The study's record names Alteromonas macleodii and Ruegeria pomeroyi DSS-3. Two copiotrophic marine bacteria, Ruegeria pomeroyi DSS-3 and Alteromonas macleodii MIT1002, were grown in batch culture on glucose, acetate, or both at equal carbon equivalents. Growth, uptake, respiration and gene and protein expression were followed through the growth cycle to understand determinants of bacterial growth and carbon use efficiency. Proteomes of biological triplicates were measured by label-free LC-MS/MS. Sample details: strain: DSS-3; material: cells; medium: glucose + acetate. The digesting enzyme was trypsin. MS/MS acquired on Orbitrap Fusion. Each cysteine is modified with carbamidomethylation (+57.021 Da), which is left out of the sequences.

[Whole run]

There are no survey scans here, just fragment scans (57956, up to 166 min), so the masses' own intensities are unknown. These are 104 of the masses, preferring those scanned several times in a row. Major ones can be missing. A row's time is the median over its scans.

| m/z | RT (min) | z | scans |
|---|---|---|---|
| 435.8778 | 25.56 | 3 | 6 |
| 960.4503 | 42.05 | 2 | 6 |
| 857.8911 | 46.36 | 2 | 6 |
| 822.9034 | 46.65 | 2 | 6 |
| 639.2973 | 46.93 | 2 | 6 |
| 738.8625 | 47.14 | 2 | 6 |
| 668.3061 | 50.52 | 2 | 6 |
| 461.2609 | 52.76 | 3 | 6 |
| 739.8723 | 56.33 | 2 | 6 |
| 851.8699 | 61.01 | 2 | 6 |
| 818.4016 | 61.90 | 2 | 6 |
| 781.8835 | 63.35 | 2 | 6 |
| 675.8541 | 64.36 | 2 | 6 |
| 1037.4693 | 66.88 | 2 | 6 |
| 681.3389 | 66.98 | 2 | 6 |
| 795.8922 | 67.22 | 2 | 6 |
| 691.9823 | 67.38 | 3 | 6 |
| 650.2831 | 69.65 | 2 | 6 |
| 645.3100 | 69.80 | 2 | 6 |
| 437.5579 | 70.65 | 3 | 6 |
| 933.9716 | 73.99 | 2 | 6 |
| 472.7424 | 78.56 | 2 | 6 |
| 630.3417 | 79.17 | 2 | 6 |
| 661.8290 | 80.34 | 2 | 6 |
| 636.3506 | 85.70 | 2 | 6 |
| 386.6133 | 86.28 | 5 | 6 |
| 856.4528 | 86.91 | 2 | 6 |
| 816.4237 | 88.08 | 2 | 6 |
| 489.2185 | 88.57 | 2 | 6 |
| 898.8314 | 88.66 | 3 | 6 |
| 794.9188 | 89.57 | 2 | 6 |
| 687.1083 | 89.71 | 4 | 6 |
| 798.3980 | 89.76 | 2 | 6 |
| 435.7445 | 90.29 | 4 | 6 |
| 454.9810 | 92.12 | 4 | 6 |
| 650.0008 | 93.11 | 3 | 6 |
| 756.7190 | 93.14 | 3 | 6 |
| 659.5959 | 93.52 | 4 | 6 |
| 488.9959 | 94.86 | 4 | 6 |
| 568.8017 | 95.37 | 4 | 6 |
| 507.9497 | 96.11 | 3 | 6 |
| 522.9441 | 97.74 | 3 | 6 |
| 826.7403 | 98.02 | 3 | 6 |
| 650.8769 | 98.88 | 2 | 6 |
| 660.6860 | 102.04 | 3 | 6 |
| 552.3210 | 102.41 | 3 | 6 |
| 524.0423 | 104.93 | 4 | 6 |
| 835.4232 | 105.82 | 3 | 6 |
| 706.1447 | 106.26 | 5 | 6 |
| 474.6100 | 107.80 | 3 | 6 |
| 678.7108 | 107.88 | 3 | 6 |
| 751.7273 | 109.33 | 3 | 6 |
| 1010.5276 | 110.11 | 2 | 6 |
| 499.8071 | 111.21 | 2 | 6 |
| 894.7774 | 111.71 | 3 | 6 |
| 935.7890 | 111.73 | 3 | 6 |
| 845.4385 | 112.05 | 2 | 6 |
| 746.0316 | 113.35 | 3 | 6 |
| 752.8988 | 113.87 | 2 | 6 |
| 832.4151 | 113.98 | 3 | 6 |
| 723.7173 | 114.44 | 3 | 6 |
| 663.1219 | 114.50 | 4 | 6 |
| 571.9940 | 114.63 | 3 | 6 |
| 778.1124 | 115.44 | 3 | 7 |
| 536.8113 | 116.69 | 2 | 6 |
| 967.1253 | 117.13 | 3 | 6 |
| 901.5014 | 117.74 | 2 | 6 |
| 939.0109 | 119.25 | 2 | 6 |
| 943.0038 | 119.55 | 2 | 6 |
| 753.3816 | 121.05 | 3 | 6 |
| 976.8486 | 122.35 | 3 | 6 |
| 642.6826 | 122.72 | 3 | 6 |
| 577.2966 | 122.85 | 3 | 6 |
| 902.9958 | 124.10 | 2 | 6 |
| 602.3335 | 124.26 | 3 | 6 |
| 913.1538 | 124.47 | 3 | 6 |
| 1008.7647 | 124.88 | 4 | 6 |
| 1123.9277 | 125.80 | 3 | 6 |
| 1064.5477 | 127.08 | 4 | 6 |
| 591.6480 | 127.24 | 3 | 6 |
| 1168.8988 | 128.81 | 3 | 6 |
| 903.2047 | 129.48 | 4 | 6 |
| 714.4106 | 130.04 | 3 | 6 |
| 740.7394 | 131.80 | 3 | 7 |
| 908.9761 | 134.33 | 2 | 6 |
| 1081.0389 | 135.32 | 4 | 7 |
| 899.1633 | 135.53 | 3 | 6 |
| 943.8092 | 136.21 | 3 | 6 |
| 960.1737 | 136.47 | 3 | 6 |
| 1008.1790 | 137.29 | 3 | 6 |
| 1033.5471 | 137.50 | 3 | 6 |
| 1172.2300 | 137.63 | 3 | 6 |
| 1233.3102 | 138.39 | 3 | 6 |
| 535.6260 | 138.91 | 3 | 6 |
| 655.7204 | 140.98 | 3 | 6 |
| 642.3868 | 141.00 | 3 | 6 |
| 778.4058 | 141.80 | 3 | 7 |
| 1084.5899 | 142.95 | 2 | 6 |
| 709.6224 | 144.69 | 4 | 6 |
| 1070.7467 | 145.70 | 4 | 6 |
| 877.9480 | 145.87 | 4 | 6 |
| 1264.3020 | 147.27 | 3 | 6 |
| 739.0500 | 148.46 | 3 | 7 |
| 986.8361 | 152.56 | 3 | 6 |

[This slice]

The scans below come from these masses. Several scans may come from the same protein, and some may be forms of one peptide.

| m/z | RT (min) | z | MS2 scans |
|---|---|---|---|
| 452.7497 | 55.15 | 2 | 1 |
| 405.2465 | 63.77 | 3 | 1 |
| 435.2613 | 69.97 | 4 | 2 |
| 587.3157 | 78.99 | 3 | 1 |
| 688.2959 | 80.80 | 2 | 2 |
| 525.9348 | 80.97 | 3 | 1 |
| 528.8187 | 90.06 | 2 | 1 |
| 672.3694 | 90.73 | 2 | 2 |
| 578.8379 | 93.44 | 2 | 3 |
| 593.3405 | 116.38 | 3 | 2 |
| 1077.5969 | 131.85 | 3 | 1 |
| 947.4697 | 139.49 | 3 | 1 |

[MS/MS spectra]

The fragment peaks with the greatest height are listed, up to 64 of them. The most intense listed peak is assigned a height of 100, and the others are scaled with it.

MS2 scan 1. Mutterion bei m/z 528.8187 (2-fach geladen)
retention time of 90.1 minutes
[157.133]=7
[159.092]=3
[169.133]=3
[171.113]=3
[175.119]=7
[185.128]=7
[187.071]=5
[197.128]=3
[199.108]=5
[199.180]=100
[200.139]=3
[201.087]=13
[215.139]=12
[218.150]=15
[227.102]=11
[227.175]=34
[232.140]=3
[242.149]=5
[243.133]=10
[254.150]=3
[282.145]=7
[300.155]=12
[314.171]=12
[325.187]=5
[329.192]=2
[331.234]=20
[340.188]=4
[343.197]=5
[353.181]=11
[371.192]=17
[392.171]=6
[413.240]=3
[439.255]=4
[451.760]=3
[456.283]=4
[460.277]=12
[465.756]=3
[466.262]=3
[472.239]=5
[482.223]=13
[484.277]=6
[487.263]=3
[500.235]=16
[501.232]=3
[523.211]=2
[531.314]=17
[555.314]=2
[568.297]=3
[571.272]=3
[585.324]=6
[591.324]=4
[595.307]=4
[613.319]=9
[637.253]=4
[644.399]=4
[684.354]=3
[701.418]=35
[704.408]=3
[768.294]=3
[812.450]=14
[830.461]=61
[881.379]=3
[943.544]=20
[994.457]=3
Peptide matches:
  ILEGLAEIAK | 0.99
Source protein: GTPase Era (era, Q5LVK9)
Ions assigned:
- 218.150: y_2
- 331.234: y_3
- 460.277: y_4
- 531.314: y_5
- 644.399: y_6
- 701.418: y_7
- 830.461: y_8
- 943.544: y_9
- 227.175: b_2
- 413.240: b_4
- 200.139: y_2-H2O
- 812.450: y_8-H2O
- 199.180: a_2
- 171.113: int(GL)
- 187.071: int(EG)
- 201.087: int(AE)
- 215.139: int(LE-CO)
- 242.149: int(GLA)
- 243.133: int(LE)
- 282.145: int(LEG-H2O)
- 300.155: int(LEG)
- 314.171: int(LAE)
- 371.192: int(EGLA)
Further peaks fit a co-eluting peptide: LAPELPKDHIIIMNMCGR, charge 4, m/z 527.78; its peaks: y_1 175.119, b_2 185.128, y_2 232.140, y_3 392.171, y_4 523.211, y_5 637.253, y_6 768.294, y_7 881.379, y_8 994.457

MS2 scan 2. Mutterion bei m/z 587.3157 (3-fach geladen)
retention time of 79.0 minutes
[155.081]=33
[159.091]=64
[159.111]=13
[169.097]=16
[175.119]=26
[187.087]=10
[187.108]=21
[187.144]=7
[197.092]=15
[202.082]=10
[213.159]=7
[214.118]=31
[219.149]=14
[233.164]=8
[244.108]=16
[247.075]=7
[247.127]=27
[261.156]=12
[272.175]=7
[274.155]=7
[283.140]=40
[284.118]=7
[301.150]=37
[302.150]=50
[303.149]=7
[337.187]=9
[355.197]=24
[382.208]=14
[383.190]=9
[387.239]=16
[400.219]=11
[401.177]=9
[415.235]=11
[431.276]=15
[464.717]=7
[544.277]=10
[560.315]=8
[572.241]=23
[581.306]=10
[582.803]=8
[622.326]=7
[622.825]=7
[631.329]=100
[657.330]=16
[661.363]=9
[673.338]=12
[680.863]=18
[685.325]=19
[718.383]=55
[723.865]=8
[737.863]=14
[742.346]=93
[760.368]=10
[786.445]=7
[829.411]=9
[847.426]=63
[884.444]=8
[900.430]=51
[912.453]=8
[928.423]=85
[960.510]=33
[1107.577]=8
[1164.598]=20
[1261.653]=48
Peptide matches:
  VNSVVPGFIEGTEGAKR | 0.99
Source protein: Oxidoreductase, short-chain dehydrogenase/reductase family (SPO3369, Q5LN43)
Ions assigned:
- 175.119: y_1
- 431.276: y_4
- 560.315: y_5
- 661.363: y_6
- 718.383: y_7
- 847.426: y_8
- 960.510: y_9
- 1107.577: y_10
- 1164.598: y_11
- 582.803: y_11++
- 1261.653: y_12
- 631.329: y_12++
- 680.863: y_13++
- 214.118: b_2
- 301.150: b_3
- 400.219: b_4
- 829.411: y_8-H2O
- 622.326: y_12-H2O++
- 197.092: b_2-NH3
- 283.140: b_3-H2O
- 382.208: b_4-H2O
- 383.190: b_4-NH3
- 581.306: precursor-H2O+++
- 155.081: int(PG)
- 159.111: int(SV-CO)
- 169.097: int(SV-H2O)
- 187.108: int(SV)
- 202.082: int(NS)
- 302.150: int(PGF)
- 415.235: int(PGFI)
- 544.277: int(PGFIE)
- 622.825: y_12-H2O++ M+1

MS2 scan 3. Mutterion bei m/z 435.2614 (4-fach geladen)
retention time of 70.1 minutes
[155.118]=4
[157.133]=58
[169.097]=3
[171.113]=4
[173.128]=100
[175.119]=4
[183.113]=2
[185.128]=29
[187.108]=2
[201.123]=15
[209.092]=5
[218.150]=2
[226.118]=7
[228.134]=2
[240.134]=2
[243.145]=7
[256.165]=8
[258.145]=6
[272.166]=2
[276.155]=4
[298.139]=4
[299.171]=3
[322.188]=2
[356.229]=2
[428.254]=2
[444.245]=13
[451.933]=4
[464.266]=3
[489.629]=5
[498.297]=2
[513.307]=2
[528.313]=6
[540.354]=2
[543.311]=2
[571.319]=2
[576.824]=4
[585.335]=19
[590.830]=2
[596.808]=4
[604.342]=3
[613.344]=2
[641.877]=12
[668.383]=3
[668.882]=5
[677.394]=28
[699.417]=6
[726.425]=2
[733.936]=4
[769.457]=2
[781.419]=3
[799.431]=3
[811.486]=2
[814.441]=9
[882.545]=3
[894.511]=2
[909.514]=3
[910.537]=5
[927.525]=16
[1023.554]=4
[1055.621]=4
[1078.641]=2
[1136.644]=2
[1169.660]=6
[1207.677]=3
Peptide matches:
  TVALAINKIDRVPAEK | 0.99
Source protein: GTPase Era (era, Q5LVK9)
Ions assigned:
- 276.155: y_2
- 444.245: y_4
- 543.311: y_5
- 699.417: y_6
- 814.441: y_7
- 927.525: y_8
- 464.266: y_8++
- 1055.621: y_9
- 528.313: y_9++
- 1169.660: y_10
- 585.335: y_10++
- 641.877: y_11++
- 428.254: y_11+++
- 677.394: y_12++
- 451.933: y_12+++
- 733.936: y_13++
- 489.629: y_13+++
- 769.457: y_14++
- 513.307: y_14+++
- 201.123: b_2
- 258.145: y_2-H2O
- 909.514: y_8-H2O
- 576.824: y_10-NH3++
- 668.882: y_12-NH3++
- 183.113: b_2-H2O
- 173.128: a_2
- 157.133: int(AL-CO)
- 169.097: int(PA)
- 171.113: int(VA)
- 185.128: int(AL)
- 228.134: int(IN)
- 243.145: int(NK)
- 256.165: int(ALA)
- 298.139: int(PAE)
- 299.171: int(AIN)
- 356.229: int(INK)

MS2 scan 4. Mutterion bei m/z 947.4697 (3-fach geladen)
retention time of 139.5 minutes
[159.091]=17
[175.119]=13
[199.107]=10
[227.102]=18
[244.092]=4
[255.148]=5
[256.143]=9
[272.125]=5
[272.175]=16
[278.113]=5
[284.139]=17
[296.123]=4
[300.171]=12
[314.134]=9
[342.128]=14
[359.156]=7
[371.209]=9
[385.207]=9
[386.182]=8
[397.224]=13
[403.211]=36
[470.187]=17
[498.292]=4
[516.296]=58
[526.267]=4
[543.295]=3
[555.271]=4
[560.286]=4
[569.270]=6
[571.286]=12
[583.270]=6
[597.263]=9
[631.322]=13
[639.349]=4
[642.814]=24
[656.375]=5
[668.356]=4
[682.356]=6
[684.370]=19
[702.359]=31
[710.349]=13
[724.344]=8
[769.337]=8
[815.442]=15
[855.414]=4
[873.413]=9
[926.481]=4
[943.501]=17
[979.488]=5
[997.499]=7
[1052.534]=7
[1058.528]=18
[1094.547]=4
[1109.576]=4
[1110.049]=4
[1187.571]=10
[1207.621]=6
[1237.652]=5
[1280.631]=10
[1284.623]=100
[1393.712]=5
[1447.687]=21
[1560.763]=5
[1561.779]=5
Peptide matches:
  WLAAELPESPWLYPEDQIADLPMR | 0.99
Source protein: GTPase Era (era, Q5LVK9)
Ions assigned:
- 175.119: y_1
- 403.211: y_3
- 516.296: y_4
- 631.322: y_5
- 702.359: y_6
- 815.442: y_7
- 943.501: y_8
- 1058.528: y_9
- 1187.571: y_10
- 1284.623: y_11
- 642.814: y_11++
- 1447.687: y_12
- 724.344: y_12++
- 1560.763: y_13
- 300.171: b_2
- 371.209: b_3
- 571.286: b_5
- 684.370: b_6
- 997.499: b_9
- 1094.547: b_10
- 1280.631: b_11
- 1393.712: b_12
- 386.182: y_3-NH3
- 926.481: y_8-NH3
- 979.488: b_9-H2O
- 272.175: a_2
- 543.295: a_5
- 656.375: a_6
- 199.107: int(PE-CO)
- 227.102: int(PE)
- 244.092: int(DQ)
- 256.143: int(PW-CO)
- 272.125: int(AAE)
- 284.139: int(PW)
- 296.123: int(PES-H2O)
- 314.134: int(PES)
- 342.128: int(PED)
- 385.207: int(LAAE)
- 397.224: int(PWL)
- 470.187: int(PEDQ)
- 560.286: int(PWLY)
- 583.270: int(PEDQI)
- 597.263: int(PESPW)
- 710.349: int(PESPWL)
- 159.091: imm W
- 1561.779: y_13 M+1

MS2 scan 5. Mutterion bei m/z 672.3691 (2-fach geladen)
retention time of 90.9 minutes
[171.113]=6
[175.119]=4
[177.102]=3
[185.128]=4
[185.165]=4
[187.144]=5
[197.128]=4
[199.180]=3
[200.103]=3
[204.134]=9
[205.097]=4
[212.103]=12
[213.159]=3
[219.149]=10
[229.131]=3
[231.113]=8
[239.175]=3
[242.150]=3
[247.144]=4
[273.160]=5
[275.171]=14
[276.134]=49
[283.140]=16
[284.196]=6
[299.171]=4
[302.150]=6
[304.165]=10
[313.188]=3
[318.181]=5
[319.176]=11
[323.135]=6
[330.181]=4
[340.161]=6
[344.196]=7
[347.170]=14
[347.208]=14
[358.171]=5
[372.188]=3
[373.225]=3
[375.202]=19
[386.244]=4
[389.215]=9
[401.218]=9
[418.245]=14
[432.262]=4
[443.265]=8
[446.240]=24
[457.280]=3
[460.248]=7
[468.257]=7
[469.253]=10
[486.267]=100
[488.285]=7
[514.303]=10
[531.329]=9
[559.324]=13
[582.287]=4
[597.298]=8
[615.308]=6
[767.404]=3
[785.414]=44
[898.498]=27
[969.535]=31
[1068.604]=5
Peptide matches:
  AGFVALIGEPNAGK | 0.99
Source protein: GTPase Era (era, Q5LVK9)
Ions assigned:
- 204.134: y_2
- 275.171: y_3
- 389.215: y_4
- 486.267: y_5
- 615.308: y_6
- 785.414: y_8
- 898.498: y_9
- 969.535: y_10
- 1068.604: y_11
- 276.134: b_3
- 375.202: b_4
- 446.240: b_5
- 559.324: b_6
- 372.188: y_4-NH3
- 597.298: y_6-H2O
- 767.404: y_8-H2O
- 347.208: a_4
- 418.245: a_5
- 531.329: a_6
- 171.113: int(VA)
- 177.102: int(GF-CO)
- 185.128: int(AL)
- 205.097: int(GF)
- 212.103: int(PN)
- 219.149: int(FV-CO)
- 247.144: int(FV)
- 283.140: int(PNA)
- 284.196: int(VAL)
- 304.165: int(GFV)
- 318.181: int(FVA)
- 340.161: int(PNAG)

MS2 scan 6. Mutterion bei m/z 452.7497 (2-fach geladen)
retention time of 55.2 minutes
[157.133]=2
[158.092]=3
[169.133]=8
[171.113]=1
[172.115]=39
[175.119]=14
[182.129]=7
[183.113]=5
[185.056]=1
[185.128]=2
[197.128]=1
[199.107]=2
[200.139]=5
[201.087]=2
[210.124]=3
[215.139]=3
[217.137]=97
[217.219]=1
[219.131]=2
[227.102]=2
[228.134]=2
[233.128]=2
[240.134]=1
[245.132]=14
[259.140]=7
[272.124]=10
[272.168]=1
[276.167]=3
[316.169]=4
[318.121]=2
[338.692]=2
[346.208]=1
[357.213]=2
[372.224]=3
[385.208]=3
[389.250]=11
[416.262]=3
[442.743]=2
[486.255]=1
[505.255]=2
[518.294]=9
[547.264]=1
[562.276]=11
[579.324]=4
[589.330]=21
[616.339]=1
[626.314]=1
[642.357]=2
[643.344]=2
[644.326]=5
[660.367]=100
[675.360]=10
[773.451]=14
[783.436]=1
Peptide matches:
  MIAAEITR | 0.99
Source protein: GTPase Era (era, Q5LVK9)
Ions assigned:
- 175.119: y_1
- 276.167: y_2
- 389.250: y_3
- 518.294: y_4
- 589.330: y_5
- 660.367: y_6
- 773.451: y_7
- 245.132: b_2
- 316.169: b_3
- 158.092: y_1-NH3
- 259.140: y_2-NH3
- 372.224: y_3-NH3
- 642.357: y_6-H2O
- 643.344: y_6-NH3
- 217.137: a_2
- 157.133: int(IA-CO)
- 185.128: int(IA)
- 197.128: int(IT-H2O)
- 201.087: int(AE)
- 215.139: int(IT)
- 272.124: int(AAE)
- 385.208: int(IAAE)

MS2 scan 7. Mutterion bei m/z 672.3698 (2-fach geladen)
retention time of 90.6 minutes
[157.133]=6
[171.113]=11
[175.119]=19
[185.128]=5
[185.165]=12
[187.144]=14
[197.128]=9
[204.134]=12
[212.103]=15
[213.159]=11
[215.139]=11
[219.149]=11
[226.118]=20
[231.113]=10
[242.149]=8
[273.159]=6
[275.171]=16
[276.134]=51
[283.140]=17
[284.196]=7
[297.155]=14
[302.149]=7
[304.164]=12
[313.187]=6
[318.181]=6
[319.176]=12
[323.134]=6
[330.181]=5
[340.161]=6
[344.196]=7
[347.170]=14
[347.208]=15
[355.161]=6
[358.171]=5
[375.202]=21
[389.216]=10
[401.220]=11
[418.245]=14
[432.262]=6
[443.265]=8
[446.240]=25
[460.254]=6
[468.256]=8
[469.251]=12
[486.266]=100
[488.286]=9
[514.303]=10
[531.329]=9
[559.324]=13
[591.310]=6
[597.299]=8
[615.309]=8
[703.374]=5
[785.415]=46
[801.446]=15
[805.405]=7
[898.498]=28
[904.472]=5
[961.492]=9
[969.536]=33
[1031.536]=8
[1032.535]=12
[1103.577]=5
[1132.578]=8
The same precursor as scan 5 and at about the same time. The peaks in common include that scan's y_2, y_3, y_4, y_5, y_6, y_8, y_9 and y_10.
Peptide matches:
  AGFVALIGEPNAGK | 0.99
Source protein: GTPase Era (era, Q5LVK9)
Ions assigned:
- 204.134: y_2
- 275.171: y_3
- 389.216: y_4
- 486.266: y_5
- 615.309: y_6
- 785.415: y_8
- 898.498: y_9
- 969.536: y_10
- 276.134: b_3
- 375.202: b_4
- 446.240: b_5
- 559.324: b_6
- 597.299: y_6-H2O
- 347.208: a_4
- 418.245: a_5
- 531.329: a_6
- 157.133: int(AL-CO)
- 171.113: int(VA)
- 185.128: int(AL)
- 212.103: int(PN)
- 283.140: int(PNA)
- 284.196: int(VAL)
- 304.164: int(GFV)
- 318.181: int(FVA)
- 340.161: int(PNAG)

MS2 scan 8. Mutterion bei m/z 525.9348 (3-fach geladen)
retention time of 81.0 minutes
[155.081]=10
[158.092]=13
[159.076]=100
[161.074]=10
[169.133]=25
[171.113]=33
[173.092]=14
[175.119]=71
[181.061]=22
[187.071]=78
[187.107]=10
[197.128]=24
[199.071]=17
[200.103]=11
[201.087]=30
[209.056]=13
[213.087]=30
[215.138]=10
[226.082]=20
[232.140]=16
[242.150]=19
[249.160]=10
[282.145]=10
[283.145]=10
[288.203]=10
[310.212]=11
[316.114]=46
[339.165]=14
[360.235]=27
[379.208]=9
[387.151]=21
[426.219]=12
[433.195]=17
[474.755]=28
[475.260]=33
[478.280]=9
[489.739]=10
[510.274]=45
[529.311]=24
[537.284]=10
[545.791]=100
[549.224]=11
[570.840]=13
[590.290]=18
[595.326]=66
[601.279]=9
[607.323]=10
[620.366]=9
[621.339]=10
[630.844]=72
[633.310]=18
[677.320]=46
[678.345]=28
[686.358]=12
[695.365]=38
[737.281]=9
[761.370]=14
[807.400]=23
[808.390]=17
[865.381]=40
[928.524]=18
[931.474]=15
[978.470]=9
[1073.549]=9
Peptide matches:
  DAEAVAAGLQGFRDR | 0.99
Source protein: Oxidoreductase, short-chain dehydrogenase/reductase family (SPO3369, Q5LN43)
Ions assigned:
- 175.119: y_1
- 474.755: y_8++
- 510.274: y_9++
- 545.791: y_10++
- 595.326: y_11++
- 630.844: y_12++
- 695.365: y_13++
- 187.071: b_2
- 316.114: b_3
- 387.151: b_4
- 158.092: y_1-NH3
- 633.310: y_5-NH3
- 761.370: y_6-NH3
- 931.474: y_8-NH3
- 1073.549: y_10-NH3
- 686.358: y_13-H2O++
- 159.076: a_2
- 171.113: int(AV)
- 173.092: int(AE-CO)
- 200.103: int(AAG)
- 201.087: int(AE)
- 475.260: y_8++ M+1
Further peaks fit a co-eluting peptide: AGIEAEVFGR, charge 2, m/z 524.78; its peaks: y_2 232.140, b_3 242.150, y_3 379.208, y_4 478.280, y_5 607.323, y_7 807.400

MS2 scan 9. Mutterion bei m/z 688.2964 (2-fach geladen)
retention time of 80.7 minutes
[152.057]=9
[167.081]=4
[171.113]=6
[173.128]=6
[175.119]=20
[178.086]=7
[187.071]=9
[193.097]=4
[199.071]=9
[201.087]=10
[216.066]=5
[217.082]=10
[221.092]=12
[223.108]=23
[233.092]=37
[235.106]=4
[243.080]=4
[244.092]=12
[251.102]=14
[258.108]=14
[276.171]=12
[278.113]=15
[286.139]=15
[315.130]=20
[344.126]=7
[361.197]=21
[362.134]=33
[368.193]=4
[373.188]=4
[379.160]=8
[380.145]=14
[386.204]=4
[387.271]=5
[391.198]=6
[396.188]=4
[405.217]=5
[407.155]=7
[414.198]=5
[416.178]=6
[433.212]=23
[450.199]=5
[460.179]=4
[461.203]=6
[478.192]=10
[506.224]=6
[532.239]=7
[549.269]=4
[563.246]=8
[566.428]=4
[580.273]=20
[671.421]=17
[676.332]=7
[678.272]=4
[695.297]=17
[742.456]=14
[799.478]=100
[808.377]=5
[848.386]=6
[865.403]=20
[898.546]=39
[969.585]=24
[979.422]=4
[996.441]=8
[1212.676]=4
Peptide matches:
  YSEMGLDFKDGN | 0.99
Source protein: GTPase Era (era, Q5LVK9)
Ions assigned:
- 580.273: y_5
- 695.297: y_6
- 808.377: y_7
- 865.403: y_8
- 996.441: y_9
- 563.246: y_10++
- 251.102: b_2
- 380.145: b_3
- 416.178: y_4-NH3
- 678.272: y_6-NH3
- 979.422: y_9-NH3
- 233.092: b_2-H2O
- 362.134: b_3-H2O
- 223.108: a_2
- 286.139: int(GLD)
- 391.198: int(DFK)
- 506.224: int(DFKD)
Further peaks fit a co-eluting peptide: YGGEAVGAGNILVR, charge 2, m/z 688.37; its peaks: y_1 175.119, b_2 221.092, b_3 278.113, y_3 387.271, b_4 407.155, b_5 478.192, y_6 671.421, y_7 742.456, y_8 799.478, y_9 898.546, y_10 969.585

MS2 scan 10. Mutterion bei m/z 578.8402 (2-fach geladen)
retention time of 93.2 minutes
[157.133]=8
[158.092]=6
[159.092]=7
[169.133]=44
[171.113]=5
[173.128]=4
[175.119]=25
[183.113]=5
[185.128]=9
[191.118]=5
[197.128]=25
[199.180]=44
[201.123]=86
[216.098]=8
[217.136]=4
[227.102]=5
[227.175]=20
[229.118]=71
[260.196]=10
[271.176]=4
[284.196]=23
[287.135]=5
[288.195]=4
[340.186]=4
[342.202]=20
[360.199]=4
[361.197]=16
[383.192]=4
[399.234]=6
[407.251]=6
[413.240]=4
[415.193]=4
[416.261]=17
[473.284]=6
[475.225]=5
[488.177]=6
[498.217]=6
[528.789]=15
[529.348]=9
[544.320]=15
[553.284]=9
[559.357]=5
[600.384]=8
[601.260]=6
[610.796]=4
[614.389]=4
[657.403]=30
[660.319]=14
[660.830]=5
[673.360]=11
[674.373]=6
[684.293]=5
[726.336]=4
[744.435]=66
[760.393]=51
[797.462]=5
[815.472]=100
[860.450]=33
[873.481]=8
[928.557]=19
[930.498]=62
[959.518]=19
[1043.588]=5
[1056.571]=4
Peptide matches:
  LLGLSEALNAR | 0.99
Source protein: GTPase Era (era, Q5LVK9)
Ions assigned:
- 175.119: y_1
- 360.199: y_3
- 473.284: y_4
- 544.320: y_5
- 673.360: y_6
- 760.393: y_7
- 873.481: y_8
- 930.498: y_9
- 1043.588: y_10
- 227.175: b_2
- 284.196: b_3
- 158.092: y_1-NH3
- 199.180: a_2

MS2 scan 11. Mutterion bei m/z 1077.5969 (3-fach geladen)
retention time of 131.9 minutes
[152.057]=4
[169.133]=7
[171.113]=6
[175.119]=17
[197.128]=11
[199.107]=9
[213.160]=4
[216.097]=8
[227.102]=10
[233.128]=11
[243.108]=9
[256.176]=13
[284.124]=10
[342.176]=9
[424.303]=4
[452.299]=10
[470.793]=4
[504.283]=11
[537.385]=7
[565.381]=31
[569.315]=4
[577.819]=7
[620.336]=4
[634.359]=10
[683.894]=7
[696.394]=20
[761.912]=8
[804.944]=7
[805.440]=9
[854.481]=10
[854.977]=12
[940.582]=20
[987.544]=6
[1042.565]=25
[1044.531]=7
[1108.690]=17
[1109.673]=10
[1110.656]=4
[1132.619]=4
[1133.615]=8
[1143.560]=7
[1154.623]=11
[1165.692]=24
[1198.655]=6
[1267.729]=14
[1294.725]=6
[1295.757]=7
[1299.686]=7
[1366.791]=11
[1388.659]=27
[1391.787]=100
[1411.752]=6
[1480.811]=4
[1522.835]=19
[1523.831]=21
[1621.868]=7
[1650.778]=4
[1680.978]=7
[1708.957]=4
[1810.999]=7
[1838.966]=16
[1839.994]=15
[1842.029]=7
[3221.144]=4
Peptide matches: unknown

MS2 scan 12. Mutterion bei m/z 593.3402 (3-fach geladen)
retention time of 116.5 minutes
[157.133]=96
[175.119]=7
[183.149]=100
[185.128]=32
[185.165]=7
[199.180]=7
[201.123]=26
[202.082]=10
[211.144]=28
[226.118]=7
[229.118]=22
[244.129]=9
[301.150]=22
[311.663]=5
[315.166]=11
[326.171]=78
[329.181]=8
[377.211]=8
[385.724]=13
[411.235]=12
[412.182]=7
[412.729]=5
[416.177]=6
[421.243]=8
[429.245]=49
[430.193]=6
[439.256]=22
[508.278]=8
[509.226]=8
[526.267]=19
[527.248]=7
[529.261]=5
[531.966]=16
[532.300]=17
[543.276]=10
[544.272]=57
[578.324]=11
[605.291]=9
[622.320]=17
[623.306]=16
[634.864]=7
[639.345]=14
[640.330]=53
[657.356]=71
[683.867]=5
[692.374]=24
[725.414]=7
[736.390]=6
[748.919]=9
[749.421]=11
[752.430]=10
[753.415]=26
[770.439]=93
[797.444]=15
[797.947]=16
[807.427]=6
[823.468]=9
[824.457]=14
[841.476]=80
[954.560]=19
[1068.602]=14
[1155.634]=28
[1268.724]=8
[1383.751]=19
Peptide matches:
  IAPILQPGAQLDLSWR | 0.80
  another sequence or form | 0.20
Source protein: DNA repair protein RecO (recO, Q5LNK7), if the peptide is right
Ions assigned:
- 175.119: y_1
- 1383.751: y_12
- 692.374: y_12++
- 748.919: y_13++
- 797.444: y_14++
- 531.966: y_14+++
- 185.128: b_2
- 683.867: y_12-NH3++
- 824.457: y_15-NH3++
- 157.133: a_2
- 532.300: y_14+++ M+1
- 749.421: y_13++ M+1
- 797.947: y_14++ M+1

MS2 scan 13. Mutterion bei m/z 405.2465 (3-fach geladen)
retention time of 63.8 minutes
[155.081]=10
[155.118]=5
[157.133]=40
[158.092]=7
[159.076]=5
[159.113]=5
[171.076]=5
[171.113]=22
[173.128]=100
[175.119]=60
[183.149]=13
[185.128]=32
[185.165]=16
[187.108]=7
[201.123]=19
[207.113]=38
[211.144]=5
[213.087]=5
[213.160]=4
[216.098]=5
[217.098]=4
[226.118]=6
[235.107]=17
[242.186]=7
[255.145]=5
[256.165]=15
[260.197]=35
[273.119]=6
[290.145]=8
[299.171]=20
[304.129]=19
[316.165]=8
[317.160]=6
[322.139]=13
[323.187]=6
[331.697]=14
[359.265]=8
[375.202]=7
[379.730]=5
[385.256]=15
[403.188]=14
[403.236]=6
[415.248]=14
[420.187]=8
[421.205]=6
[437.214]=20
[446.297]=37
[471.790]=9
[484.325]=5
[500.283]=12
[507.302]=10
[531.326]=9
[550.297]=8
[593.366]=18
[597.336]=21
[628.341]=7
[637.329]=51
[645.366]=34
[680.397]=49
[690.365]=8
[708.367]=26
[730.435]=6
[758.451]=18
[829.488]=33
Relative to scan 3, this peptide measures about 524.30 Da lighter. Shared peaks include scan 3's b_2. Shifted by that mass, divided by the ion's charge: scan 3's y_6 to 175.119 (y_1 here), y_7 to 290.145 (y_2 here), y_9 to 531.326 (y_4 here), y_10 to 645.366 (y_5 here), y_10++ to 323.187 (y_5++ here).
Peptide matches:
  TVALAINKIDR | 0.99
Source protein: GTPase Era (era, Q5LVK9)
Ions assigned:
- 175.119: y_1
- 290.145: y_2
- 531.326: y_4
- 645.366: y_5
- 323.187: y_5++
- 758.451: y_6
- 379.730: y_6++
- 829.488: y_7
- 415.248: y_7++
- 471.790: y_8++
- 201.123: b_2
- 158.092: y_1-NH3
- 273.119: y_2-NH3
- 628.341: y_5-NH3
- 173.128: a_2
- 256.165: int(ALA)
- 299.171: int(AIN)

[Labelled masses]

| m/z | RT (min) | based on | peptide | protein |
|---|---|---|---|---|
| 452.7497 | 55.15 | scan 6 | MIAAEITR | era |
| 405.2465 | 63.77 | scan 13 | TVALAINKIDR | era |
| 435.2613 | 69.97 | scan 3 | TVALAINKIDRVPAEK | era |
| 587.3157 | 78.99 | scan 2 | VNSVVPGFIEGTEGAKR | Oxidoreductase, short-chain dehydrogenase/reductase family (Q5LN43) |
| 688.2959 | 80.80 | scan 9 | YSEMGLDFKDGN | era |
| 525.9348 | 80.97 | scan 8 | DAEAVAAGLQGFRDR | Oxidoreductase, short-chain dehydrogenase/reductase family (Q5LN43) |
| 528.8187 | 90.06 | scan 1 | ILEGLAEIAK | era |
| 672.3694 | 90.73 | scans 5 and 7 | AGFVALIGEPNAGK | era |
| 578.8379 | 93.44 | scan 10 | LLGLSEALNAR | era |
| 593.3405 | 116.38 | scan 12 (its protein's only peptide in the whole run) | IAPILQPGAQLDLSWR (uncertain) | recO, if the peptide is right (rests on one peptide) |
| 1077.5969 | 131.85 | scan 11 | not assigned | - |
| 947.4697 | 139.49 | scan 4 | WLAAELPESPWLYPEDQIADLPMR | era |

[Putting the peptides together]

- Scans 1, 3, 4, 5, 6, 7, 9, 10 and 13: 8 peptides of GTPase Era (era, Q5LVK9). These scans cover residues 5-18, 105-114, 117-143, 166-197 and 290-301 of its 301 residues.
- Scans 2 and 8: 2 peptides of Oxidoreductase, short-chain dehydrogenase/reductase family (SPO3369, Q5LN43). These scans cover residues 66-80 and 179-195 of its 270 residues.